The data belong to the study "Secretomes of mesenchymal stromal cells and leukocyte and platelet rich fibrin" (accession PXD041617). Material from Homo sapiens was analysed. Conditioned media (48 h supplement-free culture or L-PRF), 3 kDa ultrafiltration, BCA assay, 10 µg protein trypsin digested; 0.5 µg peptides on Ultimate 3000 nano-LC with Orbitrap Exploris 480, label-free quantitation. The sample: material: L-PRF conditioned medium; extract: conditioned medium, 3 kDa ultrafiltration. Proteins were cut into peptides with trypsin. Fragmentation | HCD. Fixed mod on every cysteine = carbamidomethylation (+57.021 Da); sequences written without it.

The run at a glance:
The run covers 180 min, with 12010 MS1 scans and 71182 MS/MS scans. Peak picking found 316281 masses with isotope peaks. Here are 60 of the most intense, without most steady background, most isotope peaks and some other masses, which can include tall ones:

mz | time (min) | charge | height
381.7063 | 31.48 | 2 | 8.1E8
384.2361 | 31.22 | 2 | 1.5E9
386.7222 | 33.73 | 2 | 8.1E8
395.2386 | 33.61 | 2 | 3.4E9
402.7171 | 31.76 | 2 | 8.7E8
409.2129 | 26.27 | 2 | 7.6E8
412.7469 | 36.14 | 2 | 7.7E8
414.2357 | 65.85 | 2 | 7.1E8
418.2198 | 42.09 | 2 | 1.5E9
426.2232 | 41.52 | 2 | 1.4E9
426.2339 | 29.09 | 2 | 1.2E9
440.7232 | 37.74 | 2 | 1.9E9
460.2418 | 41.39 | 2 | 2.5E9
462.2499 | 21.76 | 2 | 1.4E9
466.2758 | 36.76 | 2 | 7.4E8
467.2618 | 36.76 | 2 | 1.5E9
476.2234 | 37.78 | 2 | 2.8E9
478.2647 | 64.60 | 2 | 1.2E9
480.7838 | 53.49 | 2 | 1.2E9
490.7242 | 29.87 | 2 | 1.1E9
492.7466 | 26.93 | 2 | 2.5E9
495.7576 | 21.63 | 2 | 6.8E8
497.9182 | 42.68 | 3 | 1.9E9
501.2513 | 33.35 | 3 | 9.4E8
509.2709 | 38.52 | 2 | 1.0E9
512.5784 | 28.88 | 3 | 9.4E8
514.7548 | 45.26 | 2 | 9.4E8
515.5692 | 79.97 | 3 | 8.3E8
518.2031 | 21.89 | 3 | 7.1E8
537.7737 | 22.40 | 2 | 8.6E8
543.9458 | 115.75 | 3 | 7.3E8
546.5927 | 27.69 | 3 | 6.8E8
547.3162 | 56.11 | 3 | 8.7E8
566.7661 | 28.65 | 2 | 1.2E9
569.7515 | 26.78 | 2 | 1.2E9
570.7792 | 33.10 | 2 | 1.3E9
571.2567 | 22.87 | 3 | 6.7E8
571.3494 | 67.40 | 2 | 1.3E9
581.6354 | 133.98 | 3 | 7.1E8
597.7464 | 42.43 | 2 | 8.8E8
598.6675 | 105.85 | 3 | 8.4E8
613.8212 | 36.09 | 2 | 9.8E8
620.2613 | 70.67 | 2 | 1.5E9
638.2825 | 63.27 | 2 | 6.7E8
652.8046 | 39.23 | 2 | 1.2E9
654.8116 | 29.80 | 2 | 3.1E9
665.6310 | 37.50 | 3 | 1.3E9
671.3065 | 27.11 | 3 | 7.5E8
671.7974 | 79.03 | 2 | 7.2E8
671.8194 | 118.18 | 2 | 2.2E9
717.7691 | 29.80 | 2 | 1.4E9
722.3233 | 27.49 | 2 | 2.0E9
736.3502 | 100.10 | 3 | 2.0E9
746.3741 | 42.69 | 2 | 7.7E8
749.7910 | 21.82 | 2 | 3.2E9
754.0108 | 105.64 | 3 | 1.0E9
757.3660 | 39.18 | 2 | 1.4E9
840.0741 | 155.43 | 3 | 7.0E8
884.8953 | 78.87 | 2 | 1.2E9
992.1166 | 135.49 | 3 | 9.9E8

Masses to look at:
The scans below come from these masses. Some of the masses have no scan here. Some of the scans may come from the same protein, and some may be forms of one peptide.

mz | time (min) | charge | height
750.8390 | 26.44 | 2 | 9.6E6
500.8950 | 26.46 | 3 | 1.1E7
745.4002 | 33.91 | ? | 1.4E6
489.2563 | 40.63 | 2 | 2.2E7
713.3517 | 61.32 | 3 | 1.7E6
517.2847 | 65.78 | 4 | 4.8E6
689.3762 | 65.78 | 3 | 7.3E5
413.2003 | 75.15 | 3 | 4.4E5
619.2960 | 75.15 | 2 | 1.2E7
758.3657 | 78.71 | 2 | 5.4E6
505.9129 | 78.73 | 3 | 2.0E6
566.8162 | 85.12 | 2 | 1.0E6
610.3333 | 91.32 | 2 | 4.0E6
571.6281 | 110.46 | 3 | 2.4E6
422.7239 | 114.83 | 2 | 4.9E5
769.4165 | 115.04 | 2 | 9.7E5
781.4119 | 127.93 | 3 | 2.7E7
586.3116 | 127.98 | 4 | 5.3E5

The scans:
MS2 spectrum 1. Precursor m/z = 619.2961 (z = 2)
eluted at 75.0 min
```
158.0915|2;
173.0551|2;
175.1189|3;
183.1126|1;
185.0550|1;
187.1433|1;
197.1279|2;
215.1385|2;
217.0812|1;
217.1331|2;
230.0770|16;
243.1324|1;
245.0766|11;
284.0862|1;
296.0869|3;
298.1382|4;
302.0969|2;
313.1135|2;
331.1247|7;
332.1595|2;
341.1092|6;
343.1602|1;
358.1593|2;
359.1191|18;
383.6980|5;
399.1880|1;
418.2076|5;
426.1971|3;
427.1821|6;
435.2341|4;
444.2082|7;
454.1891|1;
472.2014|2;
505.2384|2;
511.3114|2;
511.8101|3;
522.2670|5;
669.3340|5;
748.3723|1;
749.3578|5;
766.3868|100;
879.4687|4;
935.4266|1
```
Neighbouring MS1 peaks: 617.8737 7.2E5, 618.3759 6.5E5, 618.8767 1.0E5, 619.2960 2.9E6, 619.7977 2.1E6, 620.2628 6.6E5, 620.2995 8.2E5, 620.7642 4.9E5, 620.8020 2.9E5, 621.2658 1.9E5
Peak labels: 158.0915 is y1-NH3, 173.0551 is int GD, 175.1189 is y1, 215.1385 is int EI-CO, 217.0812 is int DE-CO, 230.0770 is b3, 243.1324 is int EI, 245.0766 is int DE, 284.0862 is int GDE-H2O, 302.0969 is int GDE, 331.1247 is a4, 332.1595 is int PFS, 341.1092 is b4-H2O, 358.1593 is int DEI, 359.1191 is b4, 383.6980 is y6(2+), 418.2076 is y3-NH3, 435.2341 is y3, 444.2082 is a5, 454.1891 is b5-H2O, 472.2014 is b5, 505.2384 is y4-NH3, 522.2670 is y4, 669.3340 is y5, 748.3723 is y6-H2O, 749.3578 is y6-NH3, 766.3868 is y6, 879.4687 is y7
Best match: GGDEIPFSPYR
Posterior probability: 0.99
Next best: nothing close
From: Filamin-A (FLNA, P21333)

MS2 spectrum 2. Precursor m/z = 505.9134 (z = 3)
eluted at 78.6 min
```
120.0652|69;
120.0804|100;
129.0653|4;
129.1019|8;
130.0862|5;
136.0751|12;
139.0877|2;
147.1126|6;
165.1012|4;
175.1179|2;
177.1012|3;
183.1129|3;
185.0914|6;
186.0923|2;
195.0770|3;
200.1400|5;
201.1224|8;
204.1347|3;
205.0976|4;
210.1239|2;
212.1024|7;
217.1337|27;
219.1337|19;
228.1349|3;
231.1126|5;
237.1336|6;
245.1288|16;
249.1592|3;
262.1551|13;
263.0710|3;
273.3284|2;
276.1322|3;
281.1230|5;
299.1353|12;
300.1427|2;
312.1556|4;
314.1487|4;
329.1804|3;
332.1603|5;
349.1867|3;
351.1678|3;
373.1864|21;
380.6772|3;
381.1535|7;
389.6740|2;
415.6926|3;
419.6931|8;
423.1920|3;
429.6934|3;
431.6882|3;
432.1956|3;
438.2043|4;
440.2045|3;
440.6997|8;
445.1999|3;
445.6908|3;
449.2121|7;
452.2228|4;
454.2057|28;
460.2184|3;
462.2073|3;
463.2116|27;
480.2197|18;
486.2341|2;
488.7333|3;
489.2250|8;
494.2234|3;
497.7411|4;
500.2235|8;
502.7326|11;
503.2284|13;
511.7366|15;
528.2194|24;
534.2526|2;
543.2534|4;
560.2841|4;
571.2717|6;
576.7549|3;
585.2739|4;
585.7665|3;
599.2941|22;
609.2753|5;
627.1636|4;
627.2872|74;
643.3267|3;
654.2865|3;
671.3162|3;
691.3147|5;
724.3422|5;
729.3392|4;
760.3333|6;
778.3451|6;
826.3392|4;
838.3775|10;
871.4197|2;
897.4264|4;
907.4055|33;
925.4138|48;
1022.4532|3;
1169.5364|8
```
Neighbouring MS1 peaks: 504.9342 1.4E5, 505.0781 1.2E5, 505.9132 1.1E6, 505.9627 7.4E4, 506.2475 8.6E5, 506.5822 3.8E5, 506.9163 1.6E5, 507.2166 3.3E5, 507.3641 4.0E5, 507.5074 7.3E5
Peak labels: 120.0652 is y1, 120.0804 is immonium F, 177.1012 is a2, 185.0914 is int SP, 200.1400 is int QV-CO, 201.1224 is y2-H2O, 205.0976 is b2, 212.1024 is int PN, 217.1337 is int PF-CO, 219.1337 is y2, 228.1349 is int QV, 237.1336 is int HV, 245.1288 is int PF, 276.1322 is int FQ, 281.1230 is int PNS-H2O, 299.1353 is int PNS, 314.1487 is b6(2+), 329.1804 is y3-H2O, 332.1603 is int SPF, 373.1864 is int PFQ, 381.1535 is int GGEH, 419.6931 is b8(2+), 454.2057 is b9-H2O(2+), 460.2184 is int SPFQ, 463.2116 is b9(2+), 500.2235 is a5, 502.7326 is b10-H2O(2+), 503.2284 is b10-NH3(2+), 511.7366 is b10(2+), 528.2194 is b5, 543.2534 is int PNSPF, 576.7549 is b11-NH3(2+), 585.2739 is b11(2+), 599.2941 is a6, 609.2753 is b6-H2O, 627.2872 is b6, 671.3162 is int PNSPFQ, 724.3422 is b7, 838.3775 is b8, 871.4197 is y8-H2O, 897.4264 is a9, 907.4055 is b9-H2O, 925.4138 is b9, 1169.5364 is b11
Best match: FGGEHVPNSPFQVT
Posterior probability: 0.99
Next best: nothing close
From: Filamin-A (FLNA, P21333)

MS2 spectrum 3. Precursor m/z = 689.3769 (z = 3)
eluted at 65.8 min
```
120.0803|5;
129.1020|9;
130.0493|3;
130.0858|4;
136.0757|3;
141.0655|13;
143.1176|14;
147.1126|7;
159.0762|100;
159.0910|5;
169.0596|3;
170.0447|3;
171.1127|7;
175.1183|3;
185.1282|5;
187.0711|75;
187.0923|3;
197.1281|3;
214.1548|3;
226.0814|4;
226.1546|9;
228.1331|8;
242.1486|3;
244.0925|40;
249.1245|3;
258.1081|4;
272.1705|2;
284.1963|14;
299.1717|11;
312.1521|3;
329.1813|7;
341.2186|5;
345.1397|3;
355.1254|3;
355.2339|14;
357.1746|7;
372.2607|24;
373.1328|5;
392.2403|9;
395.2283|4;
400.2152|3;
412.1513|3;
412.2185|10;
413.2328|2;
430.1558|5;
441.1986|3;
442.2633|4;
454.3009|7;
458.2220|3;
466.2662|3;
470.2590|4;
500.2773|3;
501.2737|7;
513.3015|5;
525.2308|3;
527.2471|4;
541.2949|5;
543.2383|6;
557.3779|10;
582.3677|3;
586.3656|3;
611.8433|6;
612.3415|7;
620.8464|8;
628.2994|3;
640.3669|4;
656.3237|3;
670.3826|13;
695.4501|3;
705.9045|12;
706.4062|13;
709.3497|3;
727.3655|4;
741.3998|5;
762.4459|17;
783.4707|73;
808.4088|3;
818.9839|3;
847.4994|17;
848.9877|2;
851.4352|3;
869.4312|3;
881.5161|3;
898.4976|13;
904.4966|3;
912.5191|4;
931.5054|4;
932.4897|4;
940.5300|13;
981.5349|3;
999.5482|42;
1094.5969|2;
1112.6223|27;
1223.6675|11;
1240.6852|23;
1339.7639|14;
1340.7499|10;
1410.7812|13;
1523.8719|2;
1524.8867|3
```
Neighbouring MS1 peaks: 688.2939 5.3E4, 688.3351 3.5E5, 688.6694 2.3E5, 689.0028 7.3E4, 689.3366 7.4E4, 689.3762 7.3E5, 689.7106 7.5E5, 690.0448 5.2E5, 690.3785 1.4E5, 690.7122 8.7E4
Peak labels: 129.1020 is y1-H2O, 130.0858 is y1-NH3, 143.1176 is int GL-CO, 147.1126 is y1, 159.0762 is a2, 169.0596 is b2-H2O, 171.1127 is int GL, 185.1282 is int LA, 187.0711 is b2, 214.1548 is int QI-CO, 226.0814 is b3-H2O, 226.1546 is int KP, 228.1331 is int VQ, 242.1486 is int QI, 244.0925 is b3, 258.1081 is int AGE, 284.1963 is int GLL, 299.1717 is int AVQ, 341.2186 is int VQI, 345.1397 is a4, 355.1254 is b4-H2O, 355.2339 is y3-NH3, 357.1746 is int GEGL, 372.2607 is y3, 373.1328 is b4, 392.2403 is y7(2+), 412.1513 is b5-H2O, 412.2185 is int PEGK, 430.1558 is b5, 442.2633 is int VQIT, 458.2220 is int QITD, 500.2773 is y9(2+), 525.2308 is b6-H2O, 543.2383 is b6, 557.3779 is y5, 611.8433 is y11-H2O(2+), 612.3415 is y11-NH3(2+), 620.8464 is y11(2+), 656.3237 is b7, 670.3826 is y12(2+), 705.9045 is y13(2+), 706.4062 is y13(2+) 13C, 709.3497 is b8-H2O, 727.3655 is b8, 762.4459 is y14(2+), 783.4707 is y7, 808.4088 is b9-H2O, 818.9839 is y15(2+), 847.4994 is y16(2+), 898.4976 is y8, 940.5300 is y18(2+), 981.5349 is y9-H2O, 999.5482 is y9, 1112.6223 is y10, 1223.6675 is y11-NH3, 1240.6852 is y11, 1339.7639 is y12, 1410.7812 is y13, 1523.8719 is y14, 1524.8867 is y14 13C
Best match: DAGEGLLAVQITDPEGKPKK
Posterior probability: 0.99
Next best: nothing close
From: Filamin-A (FLNA, P21333)

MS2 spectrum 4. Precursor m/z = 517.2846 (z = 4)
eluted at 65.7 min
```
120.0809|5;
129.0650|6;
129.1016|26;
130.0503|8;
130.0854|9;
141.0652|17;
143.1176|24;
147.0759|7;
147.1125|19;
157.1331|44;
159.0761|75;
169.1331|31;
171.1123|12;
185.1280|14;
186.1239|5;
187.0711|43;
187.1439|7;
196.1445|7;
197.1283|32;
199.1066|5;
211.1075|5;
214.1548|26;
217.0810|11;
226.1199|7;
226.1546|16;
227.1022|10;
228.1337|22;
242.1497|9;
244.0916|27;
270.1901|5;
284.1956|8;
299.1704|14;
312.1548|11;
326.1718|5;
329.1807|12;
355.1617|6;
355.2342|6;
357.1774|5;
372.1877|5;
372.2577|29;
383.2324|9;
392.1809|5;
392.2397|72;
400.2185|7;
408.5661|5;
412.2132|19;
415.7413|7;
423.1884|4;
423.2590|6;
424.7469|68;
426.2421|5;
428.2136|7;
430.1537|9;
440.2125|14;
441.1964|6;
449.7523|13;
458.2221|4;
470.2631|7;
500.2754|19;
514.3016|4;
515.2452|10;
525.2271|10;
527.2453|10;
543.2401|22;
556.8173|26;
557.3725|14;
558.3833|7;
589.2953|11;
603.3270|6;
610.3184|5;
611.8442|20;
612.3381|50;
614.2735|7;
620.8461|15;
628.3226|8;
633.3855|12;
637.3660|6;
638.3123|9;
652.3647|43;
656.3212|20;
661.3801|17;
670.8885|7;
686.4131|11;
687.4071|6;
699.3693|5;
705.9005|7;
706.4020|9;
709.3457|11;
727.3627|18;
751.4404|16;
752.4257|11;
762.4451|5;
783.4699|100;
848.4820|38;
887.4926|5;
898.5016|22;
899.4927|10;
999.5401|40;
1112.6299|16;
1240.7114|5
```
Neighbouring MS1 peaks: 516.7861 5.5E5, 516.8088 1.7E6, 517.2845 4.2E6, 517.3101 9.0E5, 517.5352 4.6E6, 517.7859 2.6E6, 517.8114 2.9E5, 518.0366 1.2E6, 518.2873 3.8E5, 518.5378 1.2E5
Same neutral mass as scan 3, in a different charge state and at about the same time. The peaks in common include that scan's y7(2+), y8, y9, y9(2+), y10, y11(2+), y13(2+) and y14(2+).
Peak labels: 129.0650 is int AG, 129.1016 is y1-H2O, 130.0854 is y1-NH3, 143.1176 is int GL-CO, 147.1125 is y1, 157.1331 is int LA-CO, 159.0761 is a2, 171.1123 is int GL, 185.1280 is int LA, 186.1239 is int GK, 187.0711 is b2, 199.1066 is int PE-CO, 214.1548 is int QI-CO, 217.0810 is int TD, 226.1546 is int KP, 227.1022 is int PE, 228.1337 is int VQ, 242.1497 is int QI, 244.0916 is b3, 284.1956 is int GLL, 299.1704 is int AVQ, 355.2342 is y3-NH3, 357.1774 is int GEGL, 372.2577 is y3, 383.2324 is y7-H2O(2+), 392.2397 is y7(2+), 430.1537 is b5, 449.7523 is y8(2+), 458.2221 is int QITD, 500.2754 is y9(2+), 515.2452 is a6, 525.2271 is b6-H2O, 543.2401 is b6, 556.8173 is y10(2+), 557.3725 is y5, 611.8442 is y11-H2O(2+), 612.3381 is y11-NH3(2+), 620.8461 is y11(2+), 637.3660 is int PEGKPK, 638.3123 is b7-H2O, 656.3212 is b7, 661.3801 is y12-H2O(2+), 686.4131 is y6, 699.3693 is a8, 705.9005 is y13(2+), 706.4020 is y13(2+) 13C, 709.3457 is b8-H2O, 727.3627 is b8, 762.4451 is y14(2+), 783.4699 is y7, 898.5016 is y8, 999.5401 is y9, 1112.6299 is y10
Best match: DAGEGLLAVQITDPEGKPKK
Posterior probability: 0.99
Next best: nothing close
From: Filamin-A (FLNA, P21333)

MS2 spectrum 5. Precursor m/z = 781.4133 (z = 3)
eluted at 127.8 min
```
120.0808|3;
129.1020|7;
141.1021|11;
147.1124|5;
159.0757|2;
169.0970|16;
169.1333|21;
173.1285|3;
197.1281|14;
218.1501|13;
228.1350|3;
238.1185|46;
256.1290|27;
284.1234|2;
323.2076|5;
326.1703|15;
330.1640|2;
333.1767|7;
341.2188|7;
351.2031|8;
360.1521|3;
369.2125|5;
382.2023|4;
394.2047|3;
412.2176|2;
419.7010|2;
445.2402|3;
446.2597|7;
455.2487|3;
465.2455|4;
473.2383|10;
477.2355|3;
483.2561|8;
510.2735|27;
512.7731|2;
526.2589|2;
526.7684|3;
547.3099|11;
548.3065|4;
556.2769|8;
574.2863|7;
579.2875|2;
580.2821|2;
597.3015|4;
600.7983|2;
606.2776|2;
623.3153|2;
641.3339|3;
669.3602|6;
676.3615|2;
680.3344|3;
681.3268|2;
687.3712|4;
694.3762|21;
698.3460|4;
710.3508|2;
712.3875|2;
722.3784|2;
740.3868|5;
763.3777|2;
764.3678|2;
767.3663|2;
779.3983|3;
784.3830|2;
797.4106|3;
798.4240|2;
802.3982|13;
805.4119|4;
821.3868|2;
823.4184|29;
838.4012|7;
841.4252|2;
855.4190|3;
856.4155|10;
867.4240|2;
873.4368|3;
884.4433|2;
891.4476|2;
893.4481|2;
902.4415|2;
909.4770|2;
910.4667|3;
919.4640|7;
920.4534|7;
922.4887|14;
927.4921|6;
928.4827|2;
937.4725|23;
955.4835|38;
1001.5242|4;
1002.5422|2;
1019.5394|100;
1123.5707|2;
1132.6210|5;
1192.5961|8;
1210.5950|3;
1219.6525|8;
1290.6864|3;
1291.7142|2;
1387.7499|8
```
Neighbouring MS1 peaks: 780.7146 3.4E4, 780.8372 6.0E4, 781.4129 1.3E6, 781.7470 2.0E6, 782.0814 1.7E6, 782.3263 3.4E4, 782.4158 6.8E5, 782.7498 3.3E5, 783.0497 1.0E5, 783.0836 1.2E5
Peak labels: 120.0808 is immonium F, 129.1020 is y1-H2O, 141.1021 is int PA-CO, 147.1124 is y1, 159.0757 is b2, 169.0970 is int PA, 169.1333 is int VP-CO, 197.1281 is int VP, 218.1501 is y2, 228.1350 is int LN, 238.1185 is int PAS-H2O, 256.1290 is int PAS, 326.1703 is int PVE, 330.1640 is int TID, 333.1767 is y3, 369.2125 is int PASL, 412.2176 is y7(2+), 446.2597 is y4, 465.2455 is b6-H2O, 473.2383 is int PVEF, 477.2355 is int VEFT, 483.2561 is b6, 510.2735 is y9(2+), 547.3099 is y5, 574.2863 is int PVEFT, 579.2875 is b7-H2O, 597.3015 is b7, 676.3615 is y6-H2O, 680.3344 is b8-H2O, 681.3268 is b8-NH3, 687.3712 is int PVEFTI, 694.3762 is y6, 698.3460 is b8, 805.4119 is y7-H2O, 823.4184 is y7, 838.4012 is b10-H2O, 856.4155 is b10, 922.4887 is y8, 927.4921 is a11, 937.4725 is b11-H2O, 955.4835 is b11, 1001.5242 is y9-H2O, 1019.5394 is y9, 1123.5707 is b13, 1132.6210 is y10, 1192.5961 is b14-H2O, 1210.5950 is b14, 1219.6525 is y11, 1290.6864 is y12, 1387.7499 is y13
Best match: ASGPGLNTTGVPASLPVEFTIDAK
Posterior probability: 0.99
Next best: nothing close
From: Filamin-A (FLNA, P21333)

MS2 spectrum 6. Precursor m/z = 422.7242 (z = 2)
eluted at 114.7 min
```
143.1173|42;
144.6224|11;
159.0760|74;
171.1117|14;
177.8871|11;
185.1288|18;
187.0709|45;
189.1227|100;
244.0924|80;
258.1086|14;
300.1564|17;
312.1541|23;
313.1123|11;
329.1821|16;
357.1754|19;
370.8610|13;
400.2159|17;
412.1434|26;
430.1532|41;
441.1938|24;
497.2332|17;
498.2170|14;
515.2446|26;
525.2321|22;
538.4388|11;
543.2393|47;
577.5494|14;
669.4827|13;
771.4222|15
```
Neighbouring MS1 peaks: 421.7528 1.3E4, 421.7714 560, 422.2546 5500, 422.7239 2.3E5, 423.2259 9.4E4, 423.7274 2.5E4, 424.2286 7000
Relative to scan 3, this peptide measures about 1221.68 Da lighter. Recurring here: that scan's b2, b3, b5 and b6.
Peak labels: 159.0760 is a2, 171.1117 is y2-H2O, 185.1288 is int LA, 187.0709 is b2, 189.1227 is y2, 244.0924 is b3, 258.1086 is int AGE, 300.1564 is int EGL, 357.1754 is int GEGL, 412.1434 is b5-H2O, 430.1532 is b5, 515.2446 is a6, 525.2321 is b6-H2O, 543.2393 is b6
Best match: DAGEGLLAV
Posterior probability: 0.99
Next best: nothing close
From: Filamin-A (FLNA, P21333) (or a close relative)

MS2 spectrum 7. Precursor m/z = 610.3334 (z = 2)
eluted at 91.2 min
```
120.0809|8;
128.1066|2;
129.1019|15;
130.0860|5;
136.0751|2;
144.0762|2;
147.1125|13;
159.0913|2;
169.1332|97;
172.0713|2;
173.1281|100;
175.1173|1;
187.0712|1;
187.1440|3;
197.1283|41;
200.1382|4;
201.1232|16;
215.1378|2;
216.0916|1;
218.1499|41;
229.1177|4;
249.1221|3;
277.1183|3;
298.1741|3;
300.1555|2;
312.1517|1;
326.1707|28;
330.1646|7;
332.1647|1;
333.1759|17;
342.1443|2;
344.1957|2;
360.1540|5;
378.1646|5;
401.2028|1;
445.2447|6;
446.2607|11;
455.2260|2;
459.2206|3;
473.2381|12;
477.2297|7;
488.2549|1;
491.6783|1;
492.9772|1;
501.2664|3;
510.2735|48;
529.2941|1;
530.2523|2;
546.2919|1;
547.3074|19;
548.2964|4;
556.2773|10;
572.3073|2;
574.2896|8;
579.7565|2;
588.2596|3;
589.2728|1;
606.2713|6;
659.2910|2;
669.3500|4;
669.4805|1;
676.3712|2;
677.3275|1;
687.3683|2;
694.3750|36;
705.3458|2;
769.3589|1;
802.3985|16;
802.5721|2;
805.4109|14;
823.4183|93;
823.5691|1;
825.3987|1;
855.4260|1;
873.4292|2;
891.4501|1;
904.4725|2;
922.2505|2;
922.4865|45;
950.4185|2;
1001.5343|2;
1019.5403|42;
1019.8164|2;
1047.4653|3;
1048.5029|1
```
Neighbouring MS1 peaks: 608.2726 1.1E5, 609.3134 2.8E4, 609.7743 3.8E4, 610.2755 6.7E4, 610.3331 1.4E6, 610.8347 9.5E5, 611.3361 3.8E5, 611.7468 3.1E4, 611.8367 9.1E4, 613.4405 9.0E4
Compared with scan 5, this peptide measures about 1122.57 Da lighter. The peaks in common include that scan's y3, y4, y5, y6, y7, y8, y9 and y9(2+).
Peak labels: 120.0809 is immonium F, 129.1019 is y1-H2O, 130.0860 is y1-NH3, 147.1125 is y1, 169.1332 is int PV-CO, 173.1281 is a2, 187.0712 is int DA, 187.1440 is int TI-CO, 197.1283 is int PV, 200.1382 is y2-H2O, 201.1232 is b2, 215.1378 is int TI, 218.1499 is y2, 229.1177 is int VE, 249.1221 is int FT, 277.1183 is int EF, 298.1741 is b3, 300.1555 is int IDA, 326.1707 is int PVE, 330.1646 is int TID, 333.1759 is y3, 360.1540 is int EFT-H2O, 378.1646 is int EFT, 401.2028 is int TIDA, 446.2607 is y4, 473.2381 is int PVEF, 477.2297 is int VEFT, 501.2664 is y9-H2O(2+), 510.2735 is y9(2+), 529.2941 is y5-H2O, 547.3074 is y5, 574.2896 is int PVEFT, 676.3712 is y6-H2O, 687.3683 is int PVEFTI, 694.3750 is y6, 805.4109 is y7-H2O, 823.4183 is y7, 904.4725 is y8-H2O, 922.4865 is y8, 1001.5343 is y9-H2O, 1019.5403 is y9
Best match: SLPVEFTIDAK
Posterior probability: 0.99
Next best: nothing close
From: Filamin-A (FLNA, P21333)

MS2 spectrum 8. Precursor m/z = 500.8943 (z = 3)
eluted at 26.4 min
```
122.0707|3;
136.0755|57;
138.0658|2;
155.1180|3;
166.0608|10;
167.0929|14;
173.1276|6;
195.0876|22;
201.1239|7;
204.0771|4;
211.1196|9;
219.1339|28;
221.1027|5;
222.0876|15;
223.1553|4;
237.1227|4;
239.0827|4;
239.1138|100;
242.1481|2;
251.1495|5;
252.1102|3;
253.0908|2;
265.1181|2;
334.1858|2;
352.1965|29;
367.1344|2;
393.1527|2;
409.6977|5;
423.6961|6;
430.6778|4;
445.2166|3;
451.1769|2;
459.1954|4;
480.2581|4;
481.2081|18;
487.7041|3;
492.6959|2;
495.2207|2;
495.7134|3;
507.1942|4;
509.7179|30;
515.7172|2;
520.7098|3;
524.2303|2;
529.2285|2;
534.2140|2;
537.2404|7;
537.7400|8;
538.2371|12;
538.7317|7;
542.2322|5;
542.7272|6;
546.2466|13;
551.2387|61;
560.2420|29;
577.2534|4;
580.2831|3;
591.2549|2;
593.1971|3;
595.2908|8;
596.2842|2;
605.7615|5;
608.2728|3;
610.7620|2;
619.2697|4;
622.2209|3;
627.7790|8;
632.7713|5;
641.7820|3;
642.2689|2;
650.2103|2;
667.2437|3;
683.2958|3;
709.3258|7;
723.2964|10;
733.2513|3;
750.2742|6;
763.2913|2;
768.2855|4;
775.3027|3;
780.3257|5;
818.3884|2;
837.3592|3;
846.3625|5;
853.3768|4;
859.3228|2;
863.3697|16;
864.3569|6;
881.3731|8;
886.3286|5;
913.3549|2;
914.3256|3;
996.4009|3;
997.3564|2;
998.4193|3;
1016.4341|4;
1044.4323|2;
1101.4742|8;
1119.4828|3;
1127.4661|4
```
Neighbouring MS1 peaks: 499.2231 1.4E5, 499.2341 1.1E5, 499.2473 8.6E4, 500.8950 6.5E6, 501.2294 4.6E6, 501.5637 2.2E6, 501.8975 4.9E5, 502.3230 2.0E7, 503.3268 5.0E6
Peak labels: 136.0755 is immonium Y, 201.1239 is y2-H2O, 211.1196 is a2, 219.1339 is y2, 221.1027 is b2-H2O, 223.1553 is int HI-CO, 237.1227 is int TY-CO, 239.1138 is b2, 242.1481 is int IQ, 251.1495 is int HI, 252.1102 is int NH, 253.0908 is int HD, 265.1181 is int TY, 334.1858 is b3-H2O, 352.1965 is b3, 367.1344 is int DNH, 423.6961 is b7(2+), 480.2581 is b4, 481.2081 is b8(2+), 495.2207 is parent-NH3(3+), 509.7179 is b9(2+), 551.2387 is b10-H2O(2+), 560.2420 is b10(2+), 595.2908 is b5, 632.7713 is b11-H2O(2+), 641.7820 is b11(2+), 683.2958 is b12-H2O(2+), 709.3258 is b6, 1101.4742 is b10-H2O, 1119.4828 is b10
Best match: THIQDNHDGTYTV
Posterior probability: 0.99
Next best: nothing close
From: Filamin-A (FLNA, P21333)

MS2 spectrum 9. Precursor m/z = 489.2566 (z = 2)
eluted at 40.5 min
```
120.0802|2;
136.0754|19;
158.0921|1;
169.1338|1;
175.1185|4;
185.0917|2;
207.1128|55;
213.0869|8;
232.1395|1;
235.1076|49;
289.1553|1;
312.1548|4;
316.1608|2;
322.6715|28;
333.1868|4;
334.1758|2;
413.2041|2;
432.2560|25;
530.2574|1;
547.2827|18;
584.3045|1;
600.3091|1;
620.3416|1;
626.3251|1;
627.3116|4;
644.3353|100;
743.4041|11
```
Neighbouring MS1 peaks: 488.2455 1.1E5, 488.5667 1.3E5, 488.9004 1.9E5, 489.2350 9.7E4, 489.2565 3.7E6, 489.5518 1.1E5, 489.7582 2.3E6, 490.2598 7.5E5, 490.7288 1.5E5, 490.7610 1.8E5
Peak labels: 136.0754 is immonium Y, 158.0921 is y1-NH3, 175.1185 is y1, 185.0917 is int PD-CO, 207.1128 is a2, 213.0869 is int PD, 232.1395 is y2, 235.1076 is b2, 312.1548 is int VPD, 322.6715 is y6(2+), 333.1868 is y3, 334.1758 is b3, 413.2041 is int PDVT, 432.2560 is y4, 530.2574 is y5-NH3, 547.2827 is y5, 626.3251 is y6-H2O, 627.3116 is b6-H2O, 644.3353 is y6, 743.4041 is y7
Best match: AYVPDVTGR
Posterior probability: 0.99
Next best: nothing close
From: Filamin-A (FLNA, P21333)

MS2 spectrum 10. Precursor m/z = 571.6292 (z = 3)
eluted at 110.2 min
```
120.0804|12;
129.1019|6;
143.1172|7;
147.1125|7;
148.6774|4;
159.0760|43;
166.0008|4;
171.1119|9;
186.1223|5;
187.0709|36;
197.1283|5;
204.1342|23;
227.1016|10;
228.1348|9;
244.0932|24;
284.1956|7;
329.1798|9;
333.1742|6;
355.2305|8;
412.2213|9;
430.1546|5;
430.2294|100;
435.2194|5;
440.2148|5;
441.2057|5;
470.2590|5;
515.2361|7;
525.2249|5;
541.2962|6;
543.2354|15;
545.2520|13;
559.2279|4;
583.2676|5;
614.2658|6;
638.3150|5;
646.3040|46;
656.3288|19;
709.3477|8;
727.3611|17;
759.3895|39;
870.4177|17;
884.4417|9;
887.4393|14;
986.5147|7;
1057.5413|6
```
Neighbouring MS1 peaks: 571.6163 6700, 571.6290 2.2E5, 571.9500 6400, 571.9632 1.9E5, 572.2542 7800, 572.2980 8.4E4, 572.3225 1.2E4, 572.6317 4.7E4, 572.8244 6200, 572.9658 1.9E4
Against scan 3, the neutral mass is about 353.24 Da lighter. The peaks in common include that scan's b2, b3, b5, b6, b7, b8 and y1. Shifted by that mass: scan 3's y5 to 204.1342 (y2 here), y7 to 430.2294 (y4 here), y8 to 545.2520 (y5 here), y9 to 646.3040 (y6 here), y10 to 759.3895 (y7 here).
Peak labels: 129.1019 is y1-H2O, 143.1172 is int GL-CO, 147.1125 is y1, 159.0760 is a2, 171.1119 is int GL, 186.1223 is y2-H2O, 187.0709 is b2, 204.1342 is y2, 227.1016 is int PE, 228.1348 is int VQ, 244.0932 is b3, 284.1956 is int GLL, 333.1742 is y3, 355.2305 is int GLLA, 412.2213 is y4-H2O, 430.1546 is b5, 430.2294 is y4, 435.2194 is y8-H2O(2+), 525.2249 is b6-H2O, 543.2354 is b6, 545.2520 is y5, 638.3150 is b7-H2O, 646.3040 is y6, 656.3288 is b7, 709.3477 is b8-H2O, 727.3611 is b8, 759.3895 is y7, 870.4177 is y8-NH3, 887.4393 is y8, 986.5147 is y9, 1057.5413 is y10
Best match: DAGEGLLAVQITDPEGK
Posterior probability: 0.99
Next best: nothing close
From: Filamin-A (FLNA, P21333)

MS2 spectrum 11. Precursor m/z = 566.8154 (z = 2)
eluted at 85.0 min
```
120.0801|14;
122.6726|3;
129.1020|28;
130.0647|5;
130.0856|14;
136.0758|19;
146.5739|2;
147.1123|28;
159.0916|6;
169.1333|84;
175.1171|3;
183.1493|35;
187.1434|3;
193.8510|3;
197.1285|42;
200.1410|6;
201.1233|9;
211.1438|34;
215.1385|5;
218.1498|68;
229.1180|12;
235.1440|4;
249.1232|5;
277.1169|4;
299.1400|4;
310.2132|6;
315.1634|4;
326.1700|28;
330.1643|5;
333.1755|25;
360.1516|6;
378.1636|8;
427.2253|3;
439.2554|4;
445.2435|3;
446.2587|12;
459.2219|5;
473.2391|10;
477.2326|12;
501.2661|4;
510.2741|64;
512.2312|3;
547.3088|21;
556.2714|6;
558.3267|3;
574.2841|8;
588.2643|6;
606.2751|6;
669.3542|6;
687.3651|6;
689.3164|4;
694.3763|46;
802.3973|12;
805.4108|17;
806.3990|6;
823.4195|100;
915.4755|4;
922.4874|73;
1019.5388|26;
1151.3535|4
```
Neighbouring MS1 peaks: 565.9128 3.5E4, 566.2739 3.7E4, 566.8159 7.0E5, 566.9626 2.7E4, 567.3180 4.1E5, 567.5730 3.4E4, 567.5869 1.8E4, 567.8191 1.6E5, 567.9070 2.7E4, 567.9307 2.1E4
Against scan 7, the neutral mass is about 87.04 Da lighter. The peaks in common include that scan's y3, y4, y5, y6, y7, y8, y9 and y9(2+). Moved by the same mass: scan 7's b3 to 211.1438 (b2 here).
Peak labels: 120.0801 is immonium F, 129.1020 is y1-H2O, 130.0856 is y1-NH3, 147.1123 is y1, 169.1333 is int PV-CO, 183.1493 is a2, 187.1434 is int TI-CO, 197.1285 is int PV, 200.1410 is y2-H2O, 201.1233 is y2-NH3, 211.1438 is b2, 215.1385 is int TI, 218.1498 is y2, 229.1180 is int VE, 249.1232 is int FT, 277.1169 is int EF, 310.2132 is b3, 315.1634 is y3-H2O, 326.1700 is int PVE, 330.1643 is int TID, 333.1755 is y3, 378.1636 is int EFT, 439.2554 is b4, 446.2587 is y4, 473.2391 is int PVEF, 477.2326 is int VEFT, 501.2661 is y9-H2O(2+), 510.2741 is y9(2+), 547.3088 is y5, 574.2841 is int PVEFT, 669.3542 is b6-H2O, 687.3651 is b6, 694.3763 is y6, 805.4108 is y7-H2O, 806.3990 is y7-NH3, 823.4195 is y7, 915.4755 is b8, 922.4874 is y8, 1019.5388 is y9
Best match: LPVEFTIDAK
Posterior probability: 0.99
Next best: nothing close
From: Filamin-A (FLNA, P21333)

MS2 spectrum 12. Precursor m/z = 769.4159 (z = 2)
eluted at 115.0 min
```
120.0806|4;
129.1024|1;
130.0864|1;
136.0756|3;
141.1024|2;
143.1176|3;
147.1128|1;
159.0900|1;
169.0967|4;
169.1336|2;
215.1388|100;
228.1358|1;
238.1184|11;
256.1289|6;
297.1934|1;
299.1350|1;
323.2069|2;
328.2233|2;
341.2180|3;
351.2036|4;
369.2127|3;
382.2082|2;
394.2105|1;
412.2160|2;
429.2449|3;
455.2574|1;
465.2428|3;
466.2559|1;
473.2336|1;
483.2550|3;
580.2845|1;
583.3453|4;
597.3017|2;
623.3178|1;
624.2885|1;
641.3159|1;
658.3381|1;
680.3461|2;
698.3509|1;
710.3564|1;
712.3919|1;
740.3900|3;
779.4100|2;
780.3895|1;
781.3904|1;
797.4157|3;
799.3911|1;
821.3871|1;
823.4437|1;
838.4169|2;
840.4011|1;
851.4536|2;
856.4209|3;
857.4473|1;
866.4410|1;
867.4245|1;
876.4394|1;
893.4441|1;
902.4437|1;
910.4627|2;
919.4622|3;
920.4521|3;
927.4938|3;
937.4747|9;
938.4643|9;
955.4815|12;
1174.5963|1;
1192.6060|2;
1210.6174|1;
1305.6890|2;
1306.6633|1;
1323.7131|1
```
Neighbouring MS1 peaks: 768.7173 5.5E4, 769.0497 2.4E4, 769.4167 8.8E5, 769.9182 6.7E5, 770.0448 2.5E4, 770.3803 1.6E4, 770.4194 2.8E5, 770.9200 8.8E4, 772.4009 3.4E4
Compared with scan 5, the neutral mass is about 804.40 Da lighter. Shared peaks include that scan's b6, b7, b8, b10, b11 and b14. Shifted by that mass: that scan's y9 to 215.1388 (y2 here), y10 to 328.2233 (y3 here), y13 to 583.3453 (y6 here).
Peak labels: 141.1024 is int PA-CO, 169.0967 is int PA, 215.1388 is y2, 228.1358 is int LN, 238.1184 is int PAS-H2O, 256.1289 is int PAS, 299.1350 is int SGPG, 328.2233 is y3, 369.2127 is int PASL, 382.2082 is int PGLN, 465.2428 is b6-H2O, 483.2550 is b6, 583.3453 is y6, 597.3017 is b7, 680.3461 is b8-H2O, 698.3509 is b8, 781.3904 is b9-H2O, 799.3911 is b9, 838.4169 is b10-H2O, 856.4209 is b10, 927.4938 is a11, 937.4747 is b11-H2O, 938.4643 is b11-NH3, 955.4815 is b11, 1192.6060 is b14-H2O, 1210.6174 is b14, 1305.6890 is b15-H2O, 1306.6633 is b15-NH3, 1323.7131 is b15
Best match: ASGPGLNTTGVPASLPV
Posterior probability: 0.98
Next best: nothing close
From: Filamin-A (FLNA, P21333)

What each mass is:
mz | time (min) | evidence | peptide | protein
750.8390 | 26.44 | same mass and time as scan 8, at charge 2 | THIQDNHDGTYTV | FLNA
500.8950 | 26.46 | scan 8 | THIQDNHDGTYTV | FLNA
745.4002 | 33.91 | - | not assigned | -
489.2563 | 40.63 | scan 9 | AYVPDVTGR | FLNA
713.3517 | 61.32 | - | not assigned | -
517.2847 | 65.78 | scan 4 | DAGEGLLAVQITDPEGKPKK | FLNA
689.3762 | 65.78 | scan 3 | DAGEGLLAVQITDPEGKPKK | FLNA
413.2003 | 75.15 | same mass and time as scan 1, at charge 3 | GGDEIPFSPYR | FLNA
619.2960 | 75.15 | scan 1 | GGDEIPFSPYR | FLNA
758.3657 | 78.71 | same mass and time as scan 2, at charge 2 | FGGEHVPNSPFQVT | FLNA
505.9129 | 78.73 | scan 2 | FGGEHVPNSPFQVT | FLNA
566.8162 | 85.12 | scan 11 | LPVEFTIDAK | FLNA
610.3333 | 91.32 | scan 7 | SLPVEFTIDAK | FLNA
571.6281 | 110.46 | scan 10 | DAGEGLLAVQITDPEGK | FLNA
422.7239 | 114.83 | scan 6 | DAGEGLLAV | FLNA (or a close relative)
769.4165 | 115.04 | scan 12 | ASGPGLNTTGVPASLPV | FLNA
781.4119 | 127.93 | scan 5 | ASGPGLNTTGVPASLPVEFTIDAK | FLNA
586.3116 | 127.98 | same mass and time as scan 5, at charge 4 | ASGPGLNTTGVPASLPVEFTIDAK | FLNA

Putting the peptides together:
- Scans 1, 2, 3, 4, 5, 6, 7, 8, 9, 10, 11 and 12: 11 peptides of Filamin-A (FLNA, P21333). These scans cover residues 1550-1615, 1623-1633 and 1726-1739 of its 2647 residues. 1 of the peptides could also come from a close relative.